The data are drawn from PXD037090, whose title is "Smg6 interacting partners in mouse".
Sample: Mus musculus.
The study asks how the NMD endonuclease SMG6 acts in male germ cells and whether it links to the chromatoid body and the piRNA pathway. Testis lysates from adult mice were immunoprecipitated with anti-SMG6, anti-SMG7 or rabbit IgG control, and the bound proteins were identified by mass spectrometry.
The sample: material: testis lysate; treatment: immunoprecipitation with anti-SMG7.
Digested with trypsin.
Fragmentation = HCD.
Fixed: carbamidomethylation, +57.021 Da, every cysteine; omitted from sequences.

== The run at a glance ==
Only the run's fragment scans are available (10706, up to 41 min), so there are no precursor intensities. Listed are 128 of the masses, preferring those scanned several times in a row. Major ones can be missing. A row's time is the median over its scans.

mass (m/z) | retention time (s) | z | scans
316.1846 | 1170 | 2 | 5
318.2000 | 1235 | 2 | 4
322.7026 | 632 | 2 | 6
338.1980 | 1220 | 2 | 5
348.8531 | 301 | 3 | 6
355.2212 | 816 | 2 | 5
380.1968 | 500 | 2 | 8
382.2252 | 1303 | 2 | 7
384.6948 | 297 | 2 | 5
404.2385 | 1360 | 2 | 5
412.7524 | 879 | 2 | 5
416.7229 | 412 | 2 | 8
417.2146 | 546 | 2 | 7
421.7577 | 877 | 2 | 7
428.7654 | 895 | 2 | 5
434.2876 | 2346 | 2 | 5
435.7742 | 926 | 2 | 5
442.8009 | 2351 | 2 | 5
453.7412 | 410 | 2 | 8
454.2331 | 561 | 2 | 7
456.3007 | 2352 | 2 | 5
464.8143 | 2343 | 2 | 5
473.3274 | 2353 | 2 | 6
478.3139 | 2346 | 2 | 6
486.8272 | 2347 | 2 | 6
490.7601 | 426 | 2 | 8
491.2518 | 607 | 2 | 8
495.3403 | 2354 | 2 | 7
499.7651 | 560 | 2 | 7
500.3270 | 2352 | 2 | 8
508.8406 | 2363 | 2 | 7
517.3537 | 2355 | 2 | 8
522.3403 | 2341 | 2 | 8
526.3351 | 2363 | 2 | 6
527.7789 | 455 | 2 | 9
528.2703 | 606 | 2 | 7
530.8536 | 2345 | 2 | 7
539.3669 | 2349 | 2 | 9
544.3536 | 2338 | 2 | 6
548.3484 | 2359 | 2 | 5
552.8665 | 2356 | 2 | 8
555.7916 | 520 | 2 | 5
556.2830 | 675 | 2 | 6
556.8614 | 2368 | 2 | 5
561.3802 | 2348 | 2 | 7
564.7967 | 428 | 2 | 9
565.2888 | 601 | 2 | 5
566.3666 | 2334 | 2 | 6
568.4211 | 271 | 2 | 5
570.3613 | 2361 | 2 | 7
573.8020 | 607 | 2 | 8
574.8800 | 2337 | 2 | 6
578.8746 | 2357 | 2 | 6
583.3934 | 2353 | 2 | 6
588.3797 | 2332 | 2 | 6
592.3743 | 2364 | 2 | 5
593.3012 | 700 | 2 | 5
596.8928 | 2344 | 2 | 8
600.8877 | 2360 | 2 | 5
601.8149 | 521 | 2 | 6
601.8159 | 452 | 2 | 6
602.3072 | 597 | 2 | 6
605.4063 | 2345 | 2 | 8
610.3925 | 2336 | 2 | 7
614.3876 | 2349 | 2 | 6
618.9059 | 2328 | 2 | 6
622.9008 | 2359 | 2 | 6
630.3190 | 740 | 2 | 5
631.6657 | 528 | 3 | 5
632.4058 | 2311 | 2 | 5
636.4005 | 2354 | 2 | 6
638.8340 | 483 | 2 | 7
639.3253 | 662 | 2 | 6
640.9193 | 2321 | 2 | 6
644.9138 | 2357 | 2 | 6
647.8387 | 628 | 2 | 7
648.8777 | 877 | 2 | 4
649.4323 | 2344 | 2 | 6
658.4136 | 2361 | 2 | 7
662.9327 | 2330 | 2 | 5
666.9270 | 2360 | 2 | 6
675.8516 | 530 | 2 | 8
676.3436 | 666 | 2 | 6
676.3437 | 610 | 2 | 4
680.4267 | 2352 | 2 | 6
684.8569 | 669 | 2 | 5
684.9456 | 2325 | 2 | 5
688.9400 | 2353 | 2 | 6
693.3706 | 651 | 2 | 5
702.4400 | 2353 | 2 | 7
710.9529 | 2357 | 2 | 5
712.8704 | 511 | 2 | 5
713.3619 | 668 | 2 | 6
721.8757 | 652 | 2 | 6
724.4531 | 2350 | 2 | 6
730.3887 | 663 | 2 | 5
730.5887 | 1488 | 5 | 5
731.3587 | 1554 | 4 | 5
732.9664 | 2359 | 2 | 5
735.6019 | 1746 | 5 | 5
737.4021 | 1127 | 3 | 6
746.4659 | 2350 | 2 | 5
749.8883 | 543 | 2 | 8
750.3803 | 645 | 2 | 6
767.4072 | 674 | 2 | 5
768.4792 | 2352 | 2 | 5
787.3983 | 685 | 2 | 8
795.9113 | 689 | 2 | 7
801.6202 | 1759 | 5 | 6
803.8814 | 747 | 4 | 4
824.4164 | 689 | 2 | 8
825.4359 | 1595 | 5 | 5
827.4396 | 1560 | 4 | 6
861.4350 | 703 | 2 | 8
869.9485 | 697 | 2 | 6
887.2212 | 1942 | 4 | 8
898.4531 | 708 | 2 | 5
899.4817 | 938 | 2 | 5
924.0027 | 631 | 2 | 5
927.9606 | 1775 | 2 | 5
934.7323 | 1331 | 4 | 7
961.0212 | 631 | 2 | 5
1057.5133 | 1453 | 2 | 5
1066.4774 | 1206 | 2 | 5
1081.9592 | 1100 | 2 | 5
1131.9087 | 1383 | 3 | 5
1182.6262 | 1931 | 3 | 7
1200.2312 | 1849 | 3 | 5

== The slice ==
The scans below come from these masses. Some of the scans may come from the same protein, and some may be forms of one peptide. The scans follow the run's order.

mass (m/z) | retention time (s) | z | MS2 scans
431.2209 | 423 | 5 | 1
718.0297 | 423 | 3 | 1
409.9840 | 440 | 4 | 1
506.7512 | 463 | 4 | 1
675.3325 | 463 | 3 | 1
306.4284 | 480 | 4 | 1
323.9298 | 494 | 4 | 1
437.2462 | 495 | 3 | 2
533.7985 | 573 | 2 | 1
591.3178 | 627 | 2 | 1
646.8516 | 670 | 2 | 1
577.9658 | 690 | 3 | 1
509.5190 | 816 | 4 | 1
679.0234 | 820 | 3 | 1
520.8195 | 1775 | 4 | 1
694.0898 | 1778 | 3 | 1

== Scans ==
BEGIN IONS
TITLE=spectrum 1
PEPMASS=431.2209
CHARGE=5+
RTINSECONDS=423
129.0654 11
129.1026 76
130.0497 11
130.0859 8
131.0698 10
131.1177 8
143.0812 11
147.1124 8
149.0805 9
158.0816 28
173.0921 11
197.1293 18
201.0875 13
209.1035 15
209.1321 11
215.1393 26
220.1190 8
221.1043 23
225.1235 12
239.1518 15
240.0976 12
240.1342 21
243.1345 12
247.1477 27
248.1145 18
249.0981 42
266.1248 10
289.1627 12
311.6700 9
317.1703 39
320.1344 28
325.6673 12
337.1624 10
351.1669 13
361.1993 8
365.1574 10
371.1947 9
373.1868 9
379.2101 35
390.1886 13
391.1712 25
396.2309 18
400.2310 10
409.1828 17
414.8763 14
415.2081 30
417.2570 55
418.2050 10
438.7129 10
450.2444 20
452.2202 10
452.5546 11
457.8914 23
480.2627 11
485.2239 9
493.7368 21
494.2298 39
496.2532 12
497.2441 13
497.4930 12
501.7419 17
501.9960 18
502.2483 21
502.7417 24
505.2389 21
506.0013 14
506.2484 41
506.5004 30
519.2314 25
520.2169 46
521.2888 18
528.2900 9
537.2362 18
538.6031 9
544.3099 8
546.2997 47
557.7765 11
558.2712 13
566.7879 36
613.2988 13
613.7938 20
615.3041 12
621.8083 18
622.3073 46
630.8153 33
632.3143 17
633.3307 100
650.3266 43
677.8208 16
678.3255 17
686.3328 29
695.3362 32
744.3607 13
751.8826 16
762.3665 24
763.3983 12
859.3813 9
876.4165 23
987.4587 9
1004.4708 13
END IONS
Leading candidate: LQHAAELEQKQNESENRK, 99%
Source protein: Inositol 1,4,5-trisphosphate-gated calcium channel ITPR2 (Itpr2, Q9Z329)
Peak assignments:
y1-H2O	129.1026
y1-NH3	130.0859
AA internal	143.0812
y1	147.1124
AE-CO internal	173.0921
AE internal	201.0875
HA internal	209.1035
y3(2+)	209.1321
EL-CO internal	215.1393
b2-NH3	225.1235
EL internal	243.1345
QH internal	266.1248
y5(2+)	317.1703
b6(2+)	325.6673
QHA internal	337.1624
b3-H2O	361.1993
LEQ internal	371.1947
b3	379.2101
y3-NH3	400.2310
HAAE internal	409.1828
y3	417.2570
y7(2+)	438.7129
b4	450.2444
y8-H2O(2+)	493.7368
y8-NH3(2+)	494.2298
b9-NH3(2+)	502.2483
y8(2+)	502.7417
b5	521.2888
y4-H2O	528.2900
y4	546.2997
y9-H2O(2+)	557.7765
y9-NH3(2+)	558.2712
y9(2+)	566.7879
y10-H2O(2+)	621.8083
y10-NH3(2+)	622.3073
y10(2+)	630.8153
b6-H2O	632.3143
y5	633.3307
b6	650.3266
y11-H2O(2+)	686.3328
y11(2+)	695.3362
y6-H2O	744.3607
y12(2+)	751.8826
y6	762.3665
b7	763.3983
y7-NH3	859.3813
y7	876.4165
y8-NH3	987.4587
y8	1004.4708

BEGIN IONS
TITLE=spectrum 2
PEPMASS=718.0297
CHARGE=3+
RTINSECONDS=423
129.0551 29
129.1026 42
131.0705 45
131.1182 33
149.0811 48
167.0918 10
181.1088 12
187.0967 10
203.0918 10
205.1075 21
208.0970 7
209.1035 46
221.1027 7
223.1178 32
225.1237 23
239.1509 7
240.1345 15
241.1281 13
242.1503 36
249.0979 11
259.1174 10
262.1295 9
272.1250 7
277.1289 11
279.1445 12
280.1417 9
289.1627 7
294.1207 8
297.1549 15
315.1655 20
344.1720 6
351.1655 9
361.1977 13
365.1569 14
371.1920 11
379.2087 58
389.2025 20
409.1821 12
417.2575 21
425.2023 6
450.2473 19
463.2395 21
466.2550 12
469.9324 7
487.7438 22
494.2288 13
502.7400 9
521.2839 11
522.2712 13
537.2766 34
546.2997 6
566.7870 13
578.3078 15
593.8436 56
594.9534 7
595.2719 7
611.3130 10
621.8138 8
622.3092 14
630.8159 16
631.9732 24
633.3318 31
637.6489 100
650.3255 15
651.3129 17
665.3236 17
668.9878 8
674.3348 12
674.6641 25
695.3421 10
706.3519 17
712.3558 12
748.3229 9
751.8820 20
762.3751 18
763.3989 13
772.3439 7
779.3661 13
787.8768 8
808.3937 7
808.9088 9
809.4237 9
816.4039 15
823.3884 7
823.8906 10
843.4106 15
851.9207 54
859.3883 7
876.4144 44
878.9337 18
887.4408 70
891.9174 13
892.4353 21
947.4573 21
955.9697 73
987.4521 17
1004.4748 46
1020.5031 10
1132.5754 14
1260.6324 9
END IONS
Same neutral mass as scan 1, in a different charge state and at about the same time. The peaks in common include that scan's y6, y7, y8, y8(2+), y9(2+), y10(2+), y11(2+) and y12(2+).
Leading candidate: LQHAAELEQKQNESENRK, 99%
Source protein: Inositol 1,4,5-trisphosphate-gated calcium channel ITPR2 (Itpr2, Q9Z329)
Peak assignments:
y1-H2O	129.1026
HA-CO internal	181.1088
HA internal	209.1035
b2-NH3	225.1237
b2	242.1503
AAE internal	272.1250
HAA internal	280.1417
b3-H2O	361.1977
LEQ internal	371.1920
b3	379.2087
HAAE internal	409.1821
y3	417.2575
b4	450.2473
y8-NH3(2+)	494.2288
y8(2+)	502.7400
b5	521.2839
y4	546.2997
y9(2+)	566.7870
y10-H2O(2+)	621.8138
y10-NH3(2+)	622.3092
y10(2+)	630.8159
y5	633.3318
y16(3+)	637.6489
b6	650.3255
y11(2+)	695.3421
prec-NH3(3+)	712.3558
y12(2+)	751.8820
y6	762.3751
y13(2+)	816.4039
y14-NH3(2+)	843.4106
y14(2+)	851.9207
y7-NH3	859.3883
y7	876.4144
y15-NH3(2+)	878.9337
y15(2+)	887.4408
y16-NH3(2+)	947.4573
y16(2+)	955.9697
y8-NH3	987.4521
y8	1004.4748
b9	1020.5031
y9	1132.5754
y10	1260.6324

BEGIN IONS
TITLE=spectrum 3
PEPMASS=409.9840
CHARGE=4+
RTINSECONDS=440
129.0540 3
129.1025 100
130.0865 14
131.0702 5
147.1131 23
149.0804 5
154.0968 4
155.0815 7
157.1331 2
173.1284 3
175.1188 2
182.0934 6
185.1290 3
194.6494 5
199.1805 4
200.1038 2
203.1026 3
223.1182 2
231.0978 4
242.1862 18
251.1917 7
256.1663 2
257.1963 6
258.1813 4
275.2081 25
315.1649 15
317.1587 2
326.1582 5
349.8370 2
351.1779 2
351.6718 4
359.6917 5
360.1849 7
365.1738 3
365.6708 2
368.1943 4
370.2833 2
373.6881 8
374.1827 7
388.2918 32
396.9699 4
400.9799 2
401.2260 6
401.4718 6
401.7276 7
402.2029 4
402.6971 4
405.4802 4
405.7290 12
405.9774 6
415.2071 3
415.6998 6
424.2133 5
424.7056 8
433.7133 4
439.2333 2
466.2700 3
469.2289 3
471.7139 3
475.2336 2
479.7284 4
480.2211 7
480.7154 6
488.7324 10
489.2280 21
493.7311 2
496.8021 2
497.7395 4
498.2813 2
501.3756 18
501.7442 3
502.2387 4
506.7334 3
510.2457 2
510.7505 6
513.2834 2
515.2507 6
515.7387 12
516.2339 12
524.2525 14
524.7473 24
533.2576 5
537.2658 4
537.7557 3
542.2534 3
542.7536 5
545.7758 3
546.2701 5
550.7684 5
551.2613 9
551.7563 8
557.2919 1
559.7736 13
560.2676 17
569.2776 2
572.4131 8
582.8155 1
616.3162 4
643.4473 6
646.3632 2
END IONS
Leading candidate: QAKQGNHTEAALLKK, 99%
Source protein: Inositol 1,4,5-trisphosphate-gated calcium channel ITPR2 (Itpr2, Q9Z329)
Peak assignments:
y1-H2O	129.1025
y1-NH3	130.0865
y1	147.1131
AL-CO internal	157.1331
b2-H2O	182.0934
AL internal	185.1290
y3(2+)	194.6494
b2	200.1038
TE-CO internal	203.1026
TE internal	231.0978
LK internal	242.1862
y4(2+)	251.1917
AAL internal	256.1663
y2-H2O	257.1963
y2-NH3	258.1813
y2	275.2081
y3-H2O	370.2833
b7-H2O(2+)	373.6881
b7-NH3(2+)	374.1827
y3	388.2918
prec-H2O(4+)	405.4802
prec-NH3(4+)	405.7290
prec-NH3(4+) M+1	405.9774
b8-H2O(2+)	424.2133
b8-NH3(2+)	424.7056
b4-NH3	439.2333
b9-H2O(2+)	488.7324
b9-NH3(2+)	489.2280
y9-H2O(2+)	496.8021
b9(2+)	497.7395
y4	501.3756
b5	513.2834
b10-H2O(2+)	524.2525
b10-NH3(2+)	524.7473
b10(2+)	533.2576
b11-H2O(2+)	559.7736
b11-NH3(2+)	560.2676
y5	572.4131
b12-H2O(2+)	616.3162
y6	643.4473
y12-H2O(2+)	646.3632

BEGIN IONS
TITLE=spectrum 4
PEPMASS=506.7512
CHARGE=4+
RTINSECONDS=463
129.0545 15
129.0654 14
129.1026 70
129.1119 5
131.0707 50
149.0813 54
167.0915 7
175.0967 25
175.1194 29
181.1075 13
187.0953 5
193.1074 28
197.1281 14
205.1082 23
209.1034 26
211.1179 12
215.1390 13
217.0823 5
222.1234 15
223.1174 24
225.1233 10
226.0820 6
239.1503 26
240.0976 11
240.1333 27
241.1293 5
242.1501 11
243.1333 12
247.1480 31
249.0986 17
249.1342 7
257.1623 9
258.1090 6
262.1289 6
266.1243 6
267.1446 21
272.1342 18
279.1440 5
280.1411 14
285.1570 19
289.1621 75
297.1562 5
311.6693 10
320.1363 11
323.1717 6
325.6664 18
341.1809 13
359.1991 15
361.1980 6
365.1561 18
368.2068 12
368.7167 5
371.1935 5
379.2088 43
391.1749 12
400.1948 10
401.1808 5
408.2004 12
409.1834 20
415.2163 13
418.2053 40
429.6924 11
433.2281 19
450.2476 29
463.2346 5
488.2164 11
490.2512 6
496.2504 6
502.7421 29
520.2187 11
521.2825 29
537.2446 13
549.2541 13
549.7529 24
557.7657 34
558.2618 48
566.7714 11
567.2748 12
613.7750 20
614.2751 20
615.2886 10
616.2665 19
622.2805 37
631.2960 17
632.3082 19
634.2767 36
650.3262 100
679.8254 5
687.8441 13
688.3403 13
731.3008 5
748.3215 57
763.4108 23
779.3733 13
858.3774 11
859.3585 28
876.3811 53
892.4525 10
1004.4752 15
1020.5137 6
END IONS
Against scan 2, this peptide measures about 128.09 Da lighter. Recurring here: that scan's b2, b3, b4, b5, b6 and b9. Shifted by that mass: that scan's y3 to 289.1621 (y2 here), y4 to 418.2053 (y3 here), y6 to 634.2767 (y5 here), y7 to 748.3215 (y6 here), y8 to 876.3811 (y7 here).
Leading candidate: LQHAAELEQKQNESENR, 99%
Source protein: Inositol 1,4,5-trisphosphate-gated calcium channel ITPR2 (Itpr2, Q9Z329)
Peak assignments:
R immonium	129.1119
y1	175.1194
HA-CO internal	181.1075
HA internal	209.1034
EL-CO internal	215.1390
ES internal	217.0823
b2-NH3	225.1233
EQ-H2O internal	240.0976
b2	242.1501
EL internal	243.1333
QK internal	257.1623
EQ internal	258.1090
QH internal	266.1243
y2-NH3	272.1342
HAA internal	280.1411
y2	289.1621
b6(2+)	325.6664
b3-H2O	361.1980
LEQ internal	371.1935
b3	379.2088
y3-H2O	400.1948
y3-NH3	401.1808
QHAA internal	408.2004
HAAE internal	409.1834
y3	418.2053
y7-H2O(2+)	429.6924
b4	450.2476
y8(2+)	502.7421
b5	521.2825
y9-H2O(2+)	557.7657
y9-NH3(2+)	558.2618
y9(2+)	566.7714
y9(2+) M+1	567.2748
y5-H2O	616.2665
y10(2+)	631.2960
y5	634.2767
b6	650.3262
y6-NH3	731.3008
y6	748.3215
b7	763.4108
y7-H2O	858.3774
y7-NH3	859.3585
y7	876.3811
b8	892.4525
y8	1004.4752
b9	1020.5137

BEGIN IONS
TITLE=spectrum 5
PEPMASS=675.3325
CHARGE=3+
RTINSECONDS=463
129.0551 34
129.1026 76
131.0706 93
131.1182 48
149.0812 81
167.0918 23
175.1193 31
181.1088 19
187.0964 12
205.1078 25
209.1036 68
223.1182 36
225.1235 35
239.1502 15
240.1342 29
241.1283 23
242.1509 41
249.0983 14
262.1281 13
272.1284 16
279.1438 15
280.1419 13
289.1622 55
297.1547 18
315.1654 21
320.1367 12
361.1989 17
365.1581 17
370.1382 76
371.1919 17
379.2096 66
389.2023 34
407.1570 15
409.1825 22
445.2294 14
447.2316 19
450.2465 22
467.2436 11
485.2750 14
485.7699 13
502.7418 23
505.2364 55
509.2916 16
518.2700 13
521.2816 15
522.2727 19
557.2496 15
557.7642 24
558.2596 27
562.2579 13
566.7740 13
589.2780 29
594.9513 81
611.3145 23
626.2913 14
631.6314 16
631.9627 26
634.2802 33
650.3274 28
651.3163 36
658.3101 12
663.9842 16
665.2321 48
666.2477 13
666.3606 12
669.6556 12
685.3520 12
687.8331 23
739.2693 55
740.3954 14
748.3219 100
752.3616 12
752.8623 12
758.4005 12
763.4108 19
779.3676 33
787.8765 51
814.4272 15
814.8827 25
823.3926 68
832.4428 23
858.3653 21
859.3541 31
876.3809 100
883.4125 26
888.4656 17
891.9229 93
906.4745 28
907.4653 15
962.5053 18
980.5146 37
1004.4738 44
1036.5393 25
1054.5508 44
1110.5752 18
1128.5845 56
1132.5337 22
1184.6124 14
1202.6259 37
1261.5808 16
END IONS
The same neutral mass as scan 4, at another charge and at about the same time. Shared peaks include that scan's y1, y2, y5, y6, y7, y8, y8(2+) and y9(2+).
Leading candidate: LQHAAELEQKQNESENR, 99%
Source protein: Inositol 1,4,5-trisphosphate-gated calcium channel ITPR2 (Itpr2, Q9Z329)
Peak assignments:
y1	175.1193
b2-NH3	225.1235
b2	242.1509
HAA internal	280.1419
y2	289.1622
b3-H2O	361.1989
LEQ internal	371.1919
b3	379.2096
HAAE internal	409.1825
b4	450.2465
y8(2+)	502.7418
y4	505.2364
b5	521.2816
y9-H2O(2+)	557.7642
y9-NH3(2+)	558.2596
y9(2+)	566.7740
y15(3+)	594.9513
y5	634.2802
b6	650.3274
prec-NH3(3+)	669.6556
y11(2+)	687.8331
y6	748.3219
y12(2+)	752.3616
y12(2+) M+1	752.8623
b7	763.4108
y13-NH3(2+)	779.3676
y13(2+)	787.8765
y14-NH3(2+)	814.8827
y14(2+)	823.3926
y7-H2O	858.3653
y7-NH3	859.3541
y7	876.3809
y15-NH3(2+)	883.4125
y15(2+)	891.9229
y8	1004.4738
y9	1132.5337
y10	1261.5808

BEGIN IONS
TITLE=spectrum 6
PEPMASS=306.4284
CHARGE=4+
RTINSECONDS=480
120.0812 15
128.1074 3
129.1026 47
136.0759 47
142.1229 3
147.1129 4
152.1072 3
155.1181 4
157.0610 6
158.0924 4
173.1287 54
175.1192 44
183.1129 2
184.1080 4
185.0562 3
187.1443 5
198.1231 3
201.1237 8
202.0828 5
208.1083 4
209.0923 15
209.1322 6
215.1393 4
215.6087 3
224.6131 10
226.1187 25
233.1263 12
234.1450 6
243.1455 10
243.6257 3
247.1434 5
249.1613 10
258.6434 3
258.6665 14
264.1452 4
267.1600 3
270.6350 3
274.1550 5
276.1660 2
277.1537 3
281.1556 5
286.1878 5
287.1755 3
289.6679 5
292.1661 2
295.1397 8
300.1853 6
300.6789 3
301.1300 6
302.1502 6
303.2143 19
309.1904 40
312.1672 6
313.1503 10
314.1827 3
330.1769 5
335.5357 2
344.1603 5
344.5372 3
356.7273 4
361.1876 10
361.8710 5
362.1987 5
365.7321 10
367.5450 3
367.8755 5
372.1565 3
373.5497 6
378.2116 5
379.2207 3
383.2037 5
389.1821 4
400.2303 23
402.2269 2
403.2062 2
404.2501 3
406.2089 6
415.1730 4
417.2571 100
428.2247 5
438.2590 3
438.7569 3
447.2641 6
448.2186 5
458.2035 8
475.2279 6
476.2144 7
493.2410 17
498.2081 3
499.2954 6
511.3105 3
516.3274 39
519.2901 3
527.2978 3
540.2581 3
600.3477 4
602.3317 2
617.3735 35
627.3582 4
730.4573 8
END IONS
Leading candidate: SNKYLTVNKR, 99%
Source protein: Inositol 1,4,5-trisphosphate-gated calcium channel ITPR2 (Itpr2, Q9Z329) (or a close relative)
Peak assignments:
Y immonium	136.0759
y1-NH3	158.0924
TV-CO internal	173.1287
y1	175.1192
TV-H2O internal	183.1129
b2-NH3	185.0562
LT-CO internal	187.1443
TV internal	201.1237
b2	202.0828
y3(2+)	209.1322
LT internal	215.1393
NK internal	243.1455
YL-CO internal	249.1613
y4(2+)	258.6665
YL internal	277.1537
y2-NH3	286.1878
KY internal	292.1661
y5-H2O(2+)	300.1853
y5-NH3(2+)	300.6789
y2	303.2143
y5(2+)	309.1904
b3-H2O	312.1672
b3-NH3	313.1503
b3	330.1769
y6-H2O(2+)	356.7273
y6(2+)	365.7321
y9(3+)	379.2207
y3-NH3	400.2303
NKY internal	406.2089
y3	417.2571
y7-H2O(2+)	438.2590
y7(2+)	447.2641
b4-H2O	475.2279
b4-NH3	476.2144
b4	493.2410
y4-NH3	499.2954
y8(2+)	511.3105
y4	516.3274
NKYL internal	519.2901
y5-NH3	600.3477
y5	617.3735
y6	730.4573

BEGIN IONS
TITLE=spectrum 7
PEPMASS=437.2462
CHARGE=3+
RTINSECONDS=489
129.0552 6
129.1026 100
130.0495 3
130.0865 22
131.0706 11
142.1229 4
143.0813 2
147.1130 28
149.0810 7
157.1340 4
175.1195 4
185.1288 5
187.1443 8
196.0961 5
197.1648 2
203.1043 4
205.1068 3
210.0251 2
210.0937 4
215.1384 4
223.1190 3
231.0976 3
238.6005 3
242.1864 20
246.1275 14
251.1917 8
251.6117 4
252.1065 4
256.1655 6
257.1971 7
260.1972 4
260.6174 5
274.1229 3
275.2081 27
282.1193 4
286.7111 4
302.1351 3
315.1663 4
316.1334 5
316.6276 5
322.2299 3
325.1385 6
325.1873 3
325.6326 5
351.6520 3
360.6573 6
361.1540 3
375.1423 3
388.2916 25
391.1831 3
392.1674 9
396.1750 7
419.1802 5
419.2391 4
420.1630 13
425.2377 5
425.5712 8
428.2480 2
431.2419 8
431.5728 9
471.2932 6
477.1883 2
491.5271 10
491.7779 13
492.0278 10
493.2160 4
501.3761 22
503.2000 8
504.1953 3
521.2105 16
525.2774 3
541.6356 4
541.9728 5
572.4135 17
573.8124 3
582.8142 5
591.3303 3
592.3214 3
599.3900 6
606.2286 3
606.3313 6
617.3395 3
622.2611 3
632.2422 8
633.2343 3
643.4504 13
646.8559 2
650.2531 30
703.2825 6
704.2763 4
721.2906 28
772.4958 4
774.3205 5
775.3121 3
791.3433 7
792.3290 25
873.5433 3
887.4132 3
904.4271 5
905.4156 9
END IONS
Relative to scan 3, the neutral mass is about 327.19 Da lighter. Recurring here: that scan's y1, y2, y3, y4, y4(2+), y5 and y6.
Leading candidate: QGNHTEAALLKK, 99%
Source protein: Inositol 1,4,5-trisphosphate-gated calcium channel ITPR2 (Itpr2, Q9Z329)
Peak assignments:
y1-H2O	129.1026
y1-NH3	130.0865
AA internal	143.0813
y1	147.1130
AL-CO internal	157.1340
AL internal	185.1288
TE-CO internal	203.1043
b4-H2O(2+)	210.0937
TE internal	231.0976
LK internal	242.1864
y4(2+)	251.1917
AAL internal	256.1655
y2-H2O	257.1971
b5-H2O(2+)	260.6174
y2	275.2081
b3-H2O	282.1193
y5(2+)	286.7111
TEA internal	302.1351
y6(2+)	322.2299
b6-H2O(2+)	325.1385
b6-NH3(2+)	325.6326
b7-H2O(2+)	360.6573
y3	388.2916
b8-H2O(2+)	396.1750
b4-H2O	419.1802
b4-NH3	420.1630
prec-H2O(3+)	431.2419
prec-NH3(3+)	431.5728
y4	501.3761
b5-NH3	521.2105
y5	572.4135
y11(2+)	591.3303
y6	643.4504
b6-NH3	650.2531
b7-NH3	721.2906
y7	772.4958
b8-H2O	791.3433
b8-NH3	792.3290
y8	873.5433
b9-H2O	904.4271
b9-NH3	905.4156

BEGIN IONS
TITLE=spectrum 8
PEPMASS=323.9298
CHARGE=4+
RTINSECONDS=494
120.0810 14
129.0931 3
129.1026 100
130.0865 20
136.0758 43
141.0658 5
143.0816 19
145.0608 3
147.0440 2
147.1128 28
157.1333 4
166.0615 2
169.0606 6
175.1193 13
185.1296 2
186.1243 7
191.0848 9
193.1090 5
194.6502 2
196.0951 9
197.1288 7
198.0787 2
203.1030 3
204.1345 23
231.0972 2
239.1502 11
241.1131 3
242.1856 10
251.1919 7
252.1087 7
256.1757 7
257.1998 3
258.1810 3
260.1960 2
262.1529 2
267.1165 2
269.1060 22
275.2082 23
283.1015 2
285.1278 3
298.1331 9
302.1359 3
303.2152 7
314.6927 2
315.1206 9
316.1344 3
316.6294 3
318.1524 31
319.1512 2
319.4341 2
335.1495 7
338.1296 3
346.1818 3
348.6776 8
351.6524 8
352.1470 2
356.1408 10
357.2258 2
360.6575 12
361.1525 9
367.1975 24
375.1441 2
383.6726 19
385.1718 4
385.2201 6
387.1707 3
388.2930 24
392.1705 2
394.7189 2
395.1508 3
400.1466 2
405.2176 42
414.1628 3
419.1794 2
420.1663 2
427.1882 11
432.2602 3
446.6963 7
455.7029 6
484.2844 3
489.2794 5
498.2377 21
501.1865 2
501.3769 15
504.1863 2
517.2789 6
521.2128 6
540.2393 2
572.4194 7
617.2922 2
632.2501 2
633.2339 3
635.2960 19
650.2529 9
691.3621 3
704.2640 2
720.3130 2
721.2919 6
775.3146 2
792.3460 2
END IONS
Against scan 7, the neutral mass is about 17.03 Da lighter. Recurring here: scan 7's y1, y2, y3, y4, y4(2+) and y5.
Leading candidate: [Gln->pyro-Glu]-QGNHTEAALLKK, 99%
Source protein: Inositol 1,4,5-trisphosphate-gated calcium channel ITPR2 (Itpr2, Q9Z329)
Peak assignments:
y1-H2O	129.1026
y1-NH3	130.0865
a2	141.0658
y1	147.1128
b2	169.0606
y3(2+)	194.6502
y4(2+)	251.1919
y2-H2O	257.1998
y2-NH3	258.1810
y2	275.2082
b3	283.1015
TEA internal	302.1359
b6-H2O(2+)	316.6294
b7-H2O(2+)	352.1470
b7(2+)	361.1525
y3	388.2930
a4	392.1705
b4	420.1663
y4	501.3769
b5-NH3	504.1863
b5	521.2128
y5	572.4194
b6-H2O	632.2501
b6-NH3	633.2339
b6	650.2529
b7-NH3	704.2640
b7	721.2919

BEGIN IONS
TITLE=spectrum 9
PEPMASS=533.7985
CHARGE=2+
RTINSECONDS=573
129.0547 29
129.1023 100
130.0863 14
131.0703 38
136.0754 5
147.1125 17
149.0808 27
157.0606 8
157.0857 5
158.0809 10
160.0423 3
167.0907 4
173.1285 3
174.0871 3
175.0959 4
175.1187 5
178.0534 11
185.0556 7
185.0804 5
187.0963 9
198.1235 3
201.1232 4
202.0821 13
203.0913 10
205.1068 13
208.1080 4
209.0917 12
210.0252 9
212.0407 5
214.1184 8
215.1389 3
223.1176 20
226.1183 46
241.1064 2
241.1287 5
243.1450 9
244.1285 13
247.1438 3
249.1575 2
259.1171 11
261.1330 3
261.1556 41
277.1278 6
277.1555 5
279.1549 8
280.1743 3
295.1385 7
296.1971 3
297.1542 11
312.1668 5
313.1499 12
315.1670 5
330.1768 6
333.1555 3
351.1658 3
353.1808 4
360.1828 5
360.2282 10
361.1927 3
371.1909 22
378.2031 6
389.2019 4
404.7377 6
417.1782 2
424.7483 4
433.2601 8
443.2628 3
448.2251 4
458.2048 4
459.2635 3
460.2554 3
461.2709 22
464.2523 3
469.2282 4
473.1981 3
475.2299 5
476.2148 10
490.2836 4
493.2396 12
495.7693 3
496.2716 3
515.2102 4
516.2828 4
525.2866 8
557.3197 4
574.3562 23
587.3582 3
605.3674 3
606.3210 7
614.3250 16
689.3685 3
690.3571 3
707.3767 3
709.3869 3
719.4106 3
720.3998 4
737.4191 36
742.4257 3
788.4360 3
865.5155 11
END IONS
Compared with scan 6, the neutral mass is about 156.10 Da lighter. Recurring here: that scan's b2, b3 and b4. Moved by the same mass: scan 6's y2 to 147.1125 (y1 here), y3 to 261.1556 (y2 here), y4 to 360.2282 (y3 here), y5 to 461.2709 (y4 here), y6 to 574.3562 (y5 here).
Leading candidate: SNKYLTVNK, 99%
Source protein: Inositol 1,4,5-trisphosphate-gated calcium channel ITPR2 (Itpr2, Q9Z329) (or a close relative)
Peak assignments:
y1-H2O	129.1023
y1-NH3	130.0863
Y immonium	136.0754
y1	147.1125
a2	174.0871
b2-NH3	185.0556
b2	202.0821
y2-H2O	243.1450
y2-NH3	244.1285
y2	261.1556
TVN-H2O internal	297.1542
b3-H2O	312.1668
b3-NH3	313.1499
TVN internal	315.1670
b3	330.1768
y3	360.2282
YLT internal	378.2031
y7-NH3(2+)	424.7483
y7(2+)	433.2601
y4-H2O	443.2628
y4	461.2709
b4-H2O	475.2299
b4-NH3	476.2148
y8(2+)	490.2836
b4	493.2396
prec-NH3(2+)	525.2866
y5	574.3562
b5	606.3210
b6-H2O	689.3685
b6	707.3767
y6-H2O	719.4106
y6-NH3	720.3998
y6	737.4191
b7-H2O	788.4360
y7	865.5155

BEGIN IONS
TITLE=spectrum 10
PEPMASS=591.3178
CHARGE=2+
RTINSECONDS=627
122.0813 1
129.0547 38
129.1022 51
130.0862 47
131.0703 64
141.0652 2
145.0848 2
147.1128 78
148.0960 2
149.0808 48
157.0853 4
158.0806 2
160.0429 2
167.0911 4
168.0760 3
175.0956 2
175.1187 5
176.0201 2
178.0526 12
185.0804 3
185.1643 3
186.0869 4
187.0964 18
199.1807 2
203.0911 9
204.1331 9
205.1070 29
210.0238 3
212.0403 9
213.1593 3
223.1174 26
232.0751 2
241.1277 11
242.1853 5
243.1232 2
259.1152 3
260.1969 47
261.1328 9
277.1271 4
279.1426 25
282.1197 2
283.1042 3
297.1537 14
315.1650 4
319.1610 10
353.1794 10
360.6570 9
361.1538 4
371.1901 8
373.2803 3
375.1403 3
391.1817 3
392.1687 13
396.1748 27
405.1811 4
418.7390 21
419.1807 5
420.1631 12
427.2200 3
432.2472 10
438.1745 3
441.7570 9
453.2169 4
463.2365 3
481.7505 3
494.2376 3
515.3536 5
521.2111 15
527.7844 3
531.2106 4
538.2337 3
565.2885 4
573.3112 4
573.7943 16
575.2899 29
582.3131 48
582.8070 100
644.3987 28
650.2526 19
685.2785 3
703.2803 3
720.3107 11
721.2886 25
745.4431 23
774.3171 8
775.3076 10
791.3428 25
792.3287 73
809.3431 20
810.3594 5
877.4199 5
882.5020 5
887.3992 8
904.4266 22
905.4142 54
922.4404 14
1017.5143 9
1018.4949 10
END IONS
Relative to scan 7, the neutral mass is about 128.10 Da lighter. The peaks in common include that scan's y1. Moved by the same mass: scan 7's y3 to 260.1969 (y2 here), y4 to 373.2803 (y3 here), y6 to 515.3536 (y5 here), y7 to 644.3987 (y6 here), y8 to 745.4431 (y7 here).
Leading candidate: QGNHTEAALLK, 99%
Source protein: Inositol 1,4,5-trisphosphate-gated calcium channel ITPR2 (Itpr2, Q9Z329)
Peak assignments:
y1-H2O	129.1022
y1-NH3	130.0862
y1	147.1128
b2-H2O	168.0760
b2	186.0869
y2-H2O	242.1853
y2	260.1969
b3-H2O	282.1197
b3-NH3	283.1042
b7-H2O(2+)	360.6570
y3	373.2803
b8-H2O(2+)	396.1748
b8(2+)	405.1811
b4-H2O	419.1807
b4-NH3	420.1631
y8(2+)	441.7570
y5	515.3536
b5-NH3	521.2111
b5	538.2337
prec-H2O(2+)	582.3131
prec-NH3(2+)	582.8070
y6	644.3987
b6-NH3	650.2526
b7-H2O	720.3107
b7-NH3	721.2886
y7	745.4431
b8-H2O	791.3428
b8-NH3	792.3287
b8	809.3431
y8	882.5020
b9-H2O	904.4266
b9-NH3	905.4142
b9	922.4404
b10-H2O	1017.5143
b10-NH3	1018.4949

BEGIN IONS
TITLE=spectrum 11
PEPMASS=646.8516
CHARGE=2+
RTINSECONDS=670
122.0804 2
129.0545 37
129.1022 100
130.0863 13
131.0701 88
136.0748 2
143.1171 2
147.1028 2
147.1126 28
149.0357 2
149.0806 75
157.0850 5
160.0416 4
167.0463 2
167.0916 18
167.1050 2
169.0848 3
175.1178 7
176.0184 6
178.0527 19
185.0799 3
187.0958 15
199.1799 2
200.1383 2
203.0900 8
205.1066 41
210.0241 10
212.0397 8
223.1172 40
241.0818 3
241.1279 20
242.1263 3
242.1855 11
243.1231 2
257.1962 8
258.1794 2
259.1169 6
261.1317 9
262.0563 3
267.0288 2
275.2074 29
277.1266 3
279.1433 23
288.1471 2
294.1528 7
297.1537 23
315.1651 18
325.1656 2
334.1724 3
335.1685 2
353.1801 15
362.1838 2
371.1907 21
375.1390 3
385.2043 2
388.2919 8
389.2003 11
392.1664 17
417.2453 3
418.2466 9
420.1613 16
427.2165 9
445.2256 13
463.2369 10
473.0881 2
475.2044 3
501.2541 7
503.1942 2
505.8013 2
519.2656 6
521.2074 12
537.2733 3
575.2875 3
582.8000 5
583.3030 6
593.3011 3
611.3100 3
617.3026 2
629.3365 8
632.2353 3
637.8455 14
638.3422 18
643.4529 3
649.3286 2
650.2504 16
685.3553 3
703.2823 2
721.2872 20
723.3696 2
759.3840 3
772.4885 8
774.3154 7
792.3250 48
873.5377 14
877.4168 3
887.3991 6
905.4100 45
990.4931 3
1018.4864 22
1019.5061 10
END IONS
Same neutral mass as scan 8, at another charge, but 3 min later. Shared peaks include scan 8's b4, b5, b6, b7, y1, y2 and y3.
Leading candidate: [Gln->pyro-Glu]-QGNHTEAALLKK, 99%
Source protein: Inositol 1,4,5-trisphosphate-gated calcium channel ITPR2 (Itpr2, Q9Z329)
Peak assignments:
y1-H2O	129.1022
y1-NH3	130.0863
y1	147.1126
y2-H2O	257.1962
y2-NH3	258.1794
y2	275.2074
EAAL internal	385.2043
y3	388.2919
a4	392.1664
b4	420.1613
b5-H2O	503.1942
y9(2+)	505.8013
b5	521.2074
b6-H2O	632.2353
prec-H2O(2+)	637.8455
prec-NH3(2+)	638.3422
y6	643.4529
b6	650.2504
b7-H2O	703.2823
b7	721.2872
y7	772.4885
b8-H2O	774.3154
b8	792.3250
y8	873.5377
a9	877.4168
b9-H2O	887.3991
b9	905.4100
a10	990.4931
b10	1018.4864

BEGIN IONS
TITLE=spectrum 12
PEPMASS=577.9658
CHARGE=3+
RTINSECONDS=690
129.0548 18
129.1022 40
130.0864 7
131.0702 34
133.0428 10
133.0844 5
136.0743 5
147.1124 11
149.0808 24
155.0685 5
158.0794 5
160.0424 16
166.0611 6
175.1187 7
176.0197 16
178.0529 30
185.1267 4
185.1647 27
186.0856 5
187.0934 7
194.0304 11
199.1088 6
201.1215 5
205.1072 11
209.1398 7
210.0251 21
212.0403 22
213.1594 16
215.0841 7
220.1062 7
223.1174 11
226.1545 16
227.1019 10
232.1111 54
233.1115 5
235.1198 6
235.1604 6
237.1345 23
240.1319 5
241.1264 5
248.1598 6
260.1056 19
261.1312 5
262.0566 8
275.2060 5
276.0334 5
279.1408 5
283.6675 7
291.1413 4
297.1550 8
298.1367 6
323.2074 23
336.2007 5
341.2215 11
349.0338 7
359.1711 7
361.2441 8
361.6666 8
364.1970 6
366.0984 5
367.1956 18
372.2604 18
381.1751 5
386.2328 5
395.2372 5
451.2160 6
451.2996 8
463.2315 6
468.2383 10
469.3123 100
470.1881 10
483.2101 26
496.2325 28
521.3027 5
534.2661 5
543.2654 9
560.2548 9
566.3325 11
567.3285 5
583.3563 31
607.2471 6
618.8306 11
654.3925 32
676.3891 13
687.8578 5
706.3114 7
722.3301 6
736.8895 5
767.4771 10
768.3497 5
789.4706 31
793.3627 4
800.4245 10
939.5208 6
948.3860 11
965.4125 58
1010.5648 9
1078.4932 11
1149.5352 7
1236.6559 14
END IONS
Leading candidate: CVVHPEAGDLANPPKK, 99%
Source protein: Inositol 1,4,5-trisphosphate-gated calcium channel ITPR2 (Itpr2, Q9Z329)
Peak assignments:
y1-H2O	129.1022
y1-NH3	130.0864
a1	133.0428
y1	147.1124
LA internal	185.1267
AN internal	186.0856
PE-CO internal	199.1088
VH-CO internal	209.1398
PK internal	226.1545
PE internal	227.1019
a2	232.1111
HP internal	235.1198
y4(2+)	235.1604
VH internal	237.1345
b2	260.1056
y2	275.2060
y5-NH3(2+)	283.6675
PEA internal	298.1367
PPK internal	323.2074
VVH internal	336.2007
b3	359.1711
b6(2+)	361.6666
y3	372.2604
y4-H2O	451.2996
VHPE internal	463.2315
a4	468.2383
y4	469.3123
PEAGD internal	470.1881
b9(2+)	483.2101
b4	496.2325
y5-NH3	566.3325
y5	583.3563
y12(2+)	618.8306
y6	654.3925
b6	722.3301
y14(2+)	736.8895
y7	767.4771
b7	793.3627
y9	939.5208
b9	965.4125
y10	1010.5648
b10	1078.4932
b11	1149.5352
y12	1236.6559

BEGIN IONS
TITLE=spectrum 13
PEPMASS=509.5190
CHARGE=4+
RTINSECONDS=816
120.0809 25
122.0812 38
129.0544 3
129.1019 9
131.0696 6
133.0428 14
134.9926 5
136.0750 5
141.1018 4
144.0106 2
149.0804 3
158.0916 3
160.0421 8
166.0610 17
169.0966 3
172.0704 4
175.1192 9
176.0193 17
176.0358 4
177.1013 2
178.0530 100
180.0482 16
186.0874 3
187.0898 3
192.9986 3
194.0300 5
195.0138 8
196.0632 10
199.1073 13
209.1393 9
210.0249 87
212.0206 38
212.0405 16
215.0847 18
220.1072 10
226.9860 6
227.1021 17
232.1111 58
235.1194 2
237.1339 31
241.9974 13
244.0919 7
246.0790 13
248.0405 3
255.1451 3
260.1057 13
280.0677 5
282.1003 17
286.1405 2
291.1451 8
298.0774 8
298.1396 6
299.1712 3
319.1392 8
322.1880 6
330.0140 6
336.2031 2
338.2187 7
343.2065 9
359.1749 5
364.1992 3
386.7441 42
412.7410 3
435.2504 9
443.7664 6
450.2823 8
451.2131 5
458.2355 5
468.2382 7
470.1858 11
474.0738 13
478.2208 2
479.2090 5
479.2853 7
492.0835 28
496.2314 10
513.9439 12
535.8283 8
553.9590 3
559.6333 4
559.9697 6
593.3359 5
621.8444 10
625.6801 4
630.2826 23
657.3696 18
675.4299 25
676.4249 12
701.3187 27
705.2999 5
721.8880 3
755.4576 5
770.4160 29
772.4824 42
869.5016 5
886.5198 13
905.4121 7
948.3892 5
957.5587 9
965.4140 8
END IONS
Relative to scan 12, this peptide measures about 303.17 Da heavier. Recurring here: that scan's b2, b3, b4 and b9. Moved by the same mass, divided by the ion's charge: that scan's y1 to 450.2823 (y3 here), y3 to 675.4299 (y5 here), y4 to 772.4824 (y6 here), y4(2+) to 386.7441 (y6(2+) here), y5 to 886.5198 (y7 here).
Leading candidate: CVVHPEAGDLANPPKKFR, 99%
Source protein: Inositol 1,4,5-trisphosphate-gated calcium channel ITPR2 (Itpr2, Q9Z329)
Peak assignments:
F immonium	120.0809
a1	133.0428
y1-NH3	158.0916
y1	175.1192
a2	232.1111
AGD internal	244.0919
b2	260.1057
GDL internal	286.1405
PEA internal	298.1396
LAN internal	299.1712
y2	322.1880
VVH internal	336.2031
y5(2+)	338.2187
b3	359.1749
y6(2+)	386.7441
y7-NH3(2+)	435.2504
y7(2+)	443.7664
y3	450.2823
a4	468.2382
PEAGD internal	470.1858
b4-H2O	478.2208
y8(2+)	479.2853
b4	496.2314
y14(3+)	513.9439
y9(2+)	535.8283
y15(3+)	559.6333
y15(3+) M+1	559.9697
y10(2+)	593.3359
y11(2+)	621.8444
y17(3+)	625.6801
y12(2+)	657.3696
y5	675.4299
y13(2+)	721.8880
y6-NH3	755.4576
y14(2+)	770.4160
y6	772.4824
y7-NH3	869.5016
y7	886.5198
y8	957.5587
b9	965.4140

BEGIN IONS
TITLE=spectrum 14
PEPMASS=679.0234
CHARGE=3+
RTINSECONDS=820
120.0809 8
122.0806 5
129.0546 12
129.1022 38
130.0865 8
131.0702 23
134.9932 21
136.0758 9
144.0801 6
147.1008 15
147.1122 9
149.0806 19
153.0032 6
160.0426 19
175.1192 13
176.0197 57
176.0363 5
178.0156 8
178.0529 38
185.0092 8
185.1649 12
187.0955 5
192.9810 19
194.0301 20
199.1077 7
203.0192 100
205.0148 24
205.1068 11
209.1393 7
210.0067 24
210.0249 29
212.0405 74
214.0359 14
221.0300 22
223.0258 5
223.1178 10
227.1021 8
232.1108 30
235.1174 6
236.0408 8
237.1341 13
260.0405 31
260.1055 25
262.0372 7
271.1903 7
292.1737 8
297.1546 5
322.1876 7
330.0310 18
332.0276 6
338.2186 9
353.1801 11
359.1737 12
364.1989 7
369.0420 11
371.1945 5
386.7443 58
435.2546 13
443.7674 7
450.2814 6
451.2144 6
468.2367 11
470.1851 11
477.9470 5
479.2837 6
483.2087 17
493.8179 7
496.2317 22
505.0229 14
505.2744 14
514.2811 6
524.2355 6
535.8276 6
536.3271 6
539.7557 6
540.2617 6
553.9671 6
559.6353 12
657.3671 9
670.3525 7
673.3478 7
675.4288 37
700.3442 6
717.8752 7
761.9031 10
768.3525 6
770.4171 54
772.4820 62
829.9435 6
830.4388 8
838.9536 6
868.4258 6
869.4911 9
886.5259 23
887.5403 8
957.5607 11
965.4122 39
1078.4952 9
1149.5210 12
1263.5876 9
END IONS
The same neutral mass as scan 13, at another charge and at about the same time. Recurring here: scan 13's y7, y7(2+), y8, y8(2+), y9(2+), y12(2+), y14(2+) and y15(3+).
Leading candidate: CVVHPEAGDLANPPKKFR, 99%
Source protein: Inositol 1,4,5-trisphosphate-gated calcium channel ITPR2 (Itpr2, Q9Z329)
Peak assignments:
F immonium	120.0809
y1	175.1192
a2	232.1108
b2	260.1055
y2	322.1876
y5(2+)	338.2186
b3	359.1737
y6(2+)	386.7443
y7-NH3(2+)	435.2546
y7(2+)	443.7674
y3	450.2814
a4	468.2367
PEAGD internal	470.1851
y8(2+)	479.2837
b9(2+)	483.2087
b4	496.2317
y9(2+)	535.8276
y9(2+) M+1	536.3271
b10(2+)	539.7557
b10(2+) M+1	540.2617
y15(3+)	559.6353
y12(2+)	657.3671
prec-NH3(3+)	673.3478
y5	675.4288
y14-NH3(2+)	761.9031
y14(2+)	770.4171
y6	772.4820
y15-H2O(2+)	829.9435
y15-NH3(2+)	830.4388
y15(2+)	838.9536
y7-NH3	869.4911
y7	886.5259
y8	957.5607
b9	965.4122
b10	1078.4952
b11	1149.5210
b12	1263.5876

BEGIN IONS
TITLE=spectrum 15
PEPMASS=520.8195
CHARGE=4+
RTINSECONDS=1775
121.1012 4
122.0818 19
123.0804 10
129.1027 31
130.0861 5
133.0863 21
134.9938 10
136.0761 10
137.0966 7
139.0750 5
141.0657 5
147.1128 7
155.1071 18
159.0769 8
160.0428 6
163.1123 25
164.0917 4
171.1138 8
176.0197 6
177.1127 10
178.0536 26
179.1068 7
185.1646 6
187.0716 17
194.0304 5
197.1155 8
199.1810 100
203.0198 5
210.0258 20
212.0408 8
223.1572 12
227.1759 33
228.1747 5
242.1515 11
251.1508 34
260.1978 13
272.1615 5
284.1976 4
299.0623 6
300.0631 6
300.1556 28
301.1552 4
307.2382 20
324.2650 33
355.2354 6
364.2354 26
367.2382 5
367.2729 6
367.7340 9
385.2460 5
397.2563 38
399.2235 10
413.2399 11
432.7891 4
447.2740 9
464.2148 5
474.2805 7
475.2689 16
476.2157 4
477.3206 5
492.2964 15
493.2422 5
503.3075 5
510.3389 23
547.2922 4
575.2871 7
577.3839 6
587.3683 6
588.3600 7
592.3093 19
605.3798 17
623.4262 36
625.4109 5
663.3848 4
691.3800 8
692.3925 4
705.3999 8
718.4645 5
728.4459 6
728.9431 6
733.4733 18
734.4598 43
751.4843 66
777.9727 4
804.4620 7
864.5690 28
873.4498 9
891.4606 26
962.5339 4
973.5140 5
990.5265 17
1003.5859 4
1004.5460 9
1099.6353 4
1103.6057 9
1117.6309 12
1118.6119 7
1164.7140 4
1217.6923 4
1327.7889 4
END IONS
Leading candidate: LLGEIVKYSNVIQLLHIK, 99%
Source protein: Inositol 1,4,5-trisphosphate-gated calcium channel ITPR2 (Itpr2, Q9Z329)
Peak assignments:
y1-H2O	129.1027
y1-NH3	130.0861
Y immonium	136.0761
y1	147.1128
a2	199.1810
b2	227.1759
y2	260.1978
b3	284.1976
LGE internal	300.1556
IQL internal	355.2354
LLH internal	364.2354
y6-NH3(2+)	367.7340
a4	385.2460
y3	397.2563
GEIV internal	399.2235
b4	413.2399
y7(2+)	432.7891
YSNV internal	464.2148
LLHI internal	477.3206
QLLH internal	492.2964
KYSN internal	493.2422
y4	510.3389
y5	623.4262
y12(2+)	728.4459
y12(2+) M+1	728.9431
y6-NH3	734.4598
y6	751.4843
y13(2+)	777.9727
y7	864.5690
b9	1003.5859
b10	1117.6309
y10	1164.7140
y11	1327.7889

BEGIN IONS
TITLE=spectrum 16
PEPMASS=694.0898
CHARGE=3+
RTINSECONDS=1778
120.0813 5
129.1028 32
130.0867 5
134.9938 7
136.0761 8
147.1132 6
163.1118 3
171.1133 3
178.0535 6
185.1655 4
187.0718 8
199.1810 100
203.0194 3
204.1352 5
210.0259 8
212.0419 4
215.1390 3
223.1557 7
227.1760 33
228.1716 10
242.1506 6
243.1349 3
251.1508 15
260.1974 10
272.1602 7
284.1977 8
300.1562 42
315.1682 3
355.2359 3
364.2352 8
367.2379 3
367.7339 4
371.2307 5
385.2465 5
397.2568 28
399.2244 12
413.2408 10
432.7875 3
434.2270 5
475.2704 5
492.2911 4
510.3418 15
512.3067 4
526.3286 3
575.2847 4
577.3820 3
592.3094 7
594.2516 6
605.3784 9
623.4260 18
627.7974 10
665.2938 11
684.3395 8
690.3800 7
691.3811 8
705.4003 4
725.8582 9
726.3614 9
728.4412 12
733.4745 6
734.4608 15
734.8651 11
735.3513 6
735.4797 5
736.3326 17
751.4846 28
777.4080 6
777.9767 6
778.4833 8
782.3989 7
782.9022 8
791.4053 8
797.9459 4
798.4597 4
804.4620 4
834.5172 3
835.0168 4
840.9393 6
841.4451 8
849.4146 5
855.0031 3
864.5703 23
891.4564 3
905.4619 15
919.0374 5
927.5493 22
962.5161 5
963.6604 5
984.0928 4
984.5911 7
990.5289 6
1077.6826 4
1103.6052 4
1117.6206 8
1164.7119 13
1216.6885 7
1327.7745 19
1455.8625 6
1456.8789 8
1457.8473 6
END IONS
Same neutral mass as scan 15, at another charge and at about the same time. The peaks in common include scan 15's y5, y6, y7, y7(2+), y10, y11, y12(2+) and y13(2+).
Leading candidate: LLGEIVKYSNVIQLLHIK, 99%
Source protein: Inositol 1,4,5-trisphosphate-gated calcium channel ITPR2 (Itpr2, Q9Z329)
Peak assignments:
y1-H2O	129.1028
y1-NH3	130.0867
Y immonium	136.0761
y1	147.1132
LG internal	171.1133
GE internal	187.0718
a2	199.1810
EI-CO internal	215.1390
LH-CO internal	223.1557
b2	227.1760
VK internal	228.1716
IQ internal	242.1506
EI internal	243.1349
LH internal	251.1508
y2	260.1974
b3	284.1977
LGE internal	300.1562
IQL internal	355.2359
LLH internal	364.2352
y6-NH3(2+)	367.7339
a4	385.2465
y3	397.2568
GEIV internal	399.2244
b4	413.2408
y7(2+)	432.7875
QLLH internal	492.2911
y4	510.3418
b5	526.3286
y5	623.4260
y12(2+)	728.4412
y6-NH3	734.4608
b7-H2O	735.4797
y6	751.4846
y13(2+)	777.9767
y13(2+) M+1	778.4833
y14(2+)	834.5172
y14(2+) M+1	835.0168
y7	864.5703
y16-NH3(2+)	919.0374
y16(2+)	927.5493
y17(2+)	984.0928
y17(2+) M+1	984.5911
y9	1077.6826
b10	1117.6206
y10	1164.7119
b11	1216.6885
y11	1327.7745
y12	1455.8625
b13	1457.8473

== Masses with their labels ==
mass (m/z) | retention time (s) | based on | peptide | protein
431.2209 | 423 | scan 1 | LQHAAELEQKQNESENRK | Itpr2
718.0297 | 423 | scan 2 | LQHAAELEQKQNESENRK | Itpr2
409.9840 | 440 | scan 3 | QAKQGNHTEAALLKK | Itpr2
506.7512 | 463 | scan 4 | LQHAAELEQKQNESENR | Itpr2
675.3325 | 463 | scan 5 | LQHAAELEQKQNESENR | Itpr2
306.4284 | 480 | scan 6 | SNKYLTVNKR | Itpr2 (or a close relative)
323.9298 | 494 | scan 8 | [Gln->pyro-Glu]-QGNHTEAALLKK | Itpr2
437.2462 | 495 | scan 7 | QGNHTEAALLKK | Itpr2
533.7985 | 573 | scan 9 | SNKYLTVNK | Itpr2 (or a close relative)
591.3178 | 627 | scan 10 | QGNHTEAALLK | Itpr2
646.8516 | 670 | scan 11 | [Gln->pyro-Glu]-QGNHTEAALLKK | Itpr2
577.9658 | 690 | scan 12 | CVVHPEAGDLANPPKK | Itpr2
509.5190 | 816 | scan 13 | CVVHPEAGDLANPPKKFR | Itpr2
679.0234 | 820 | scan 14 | CVVHPEAGDLANPPKKFR | Itpr2
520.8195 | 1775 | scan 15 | LLGEIVKYSNVIQLLHIK | Itpr2
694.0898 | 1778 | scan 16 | LLGEIVKYSNVIQLLHIK | Itpr2

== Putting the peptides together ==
- Scans 1, 2, 3, 4, 5, 6, 7, 8, 9, 10, 11, 12, 13, 14, 15 and 16: 10 peptides of Inositol 1,4,5-trisphosphate-gated calcium channel ITPR2 (Itpr2, Q9Z329). These scans cover residues 37-54 and 77-137 of its 2701 residues. 2 of the peptides could also come from a close relative.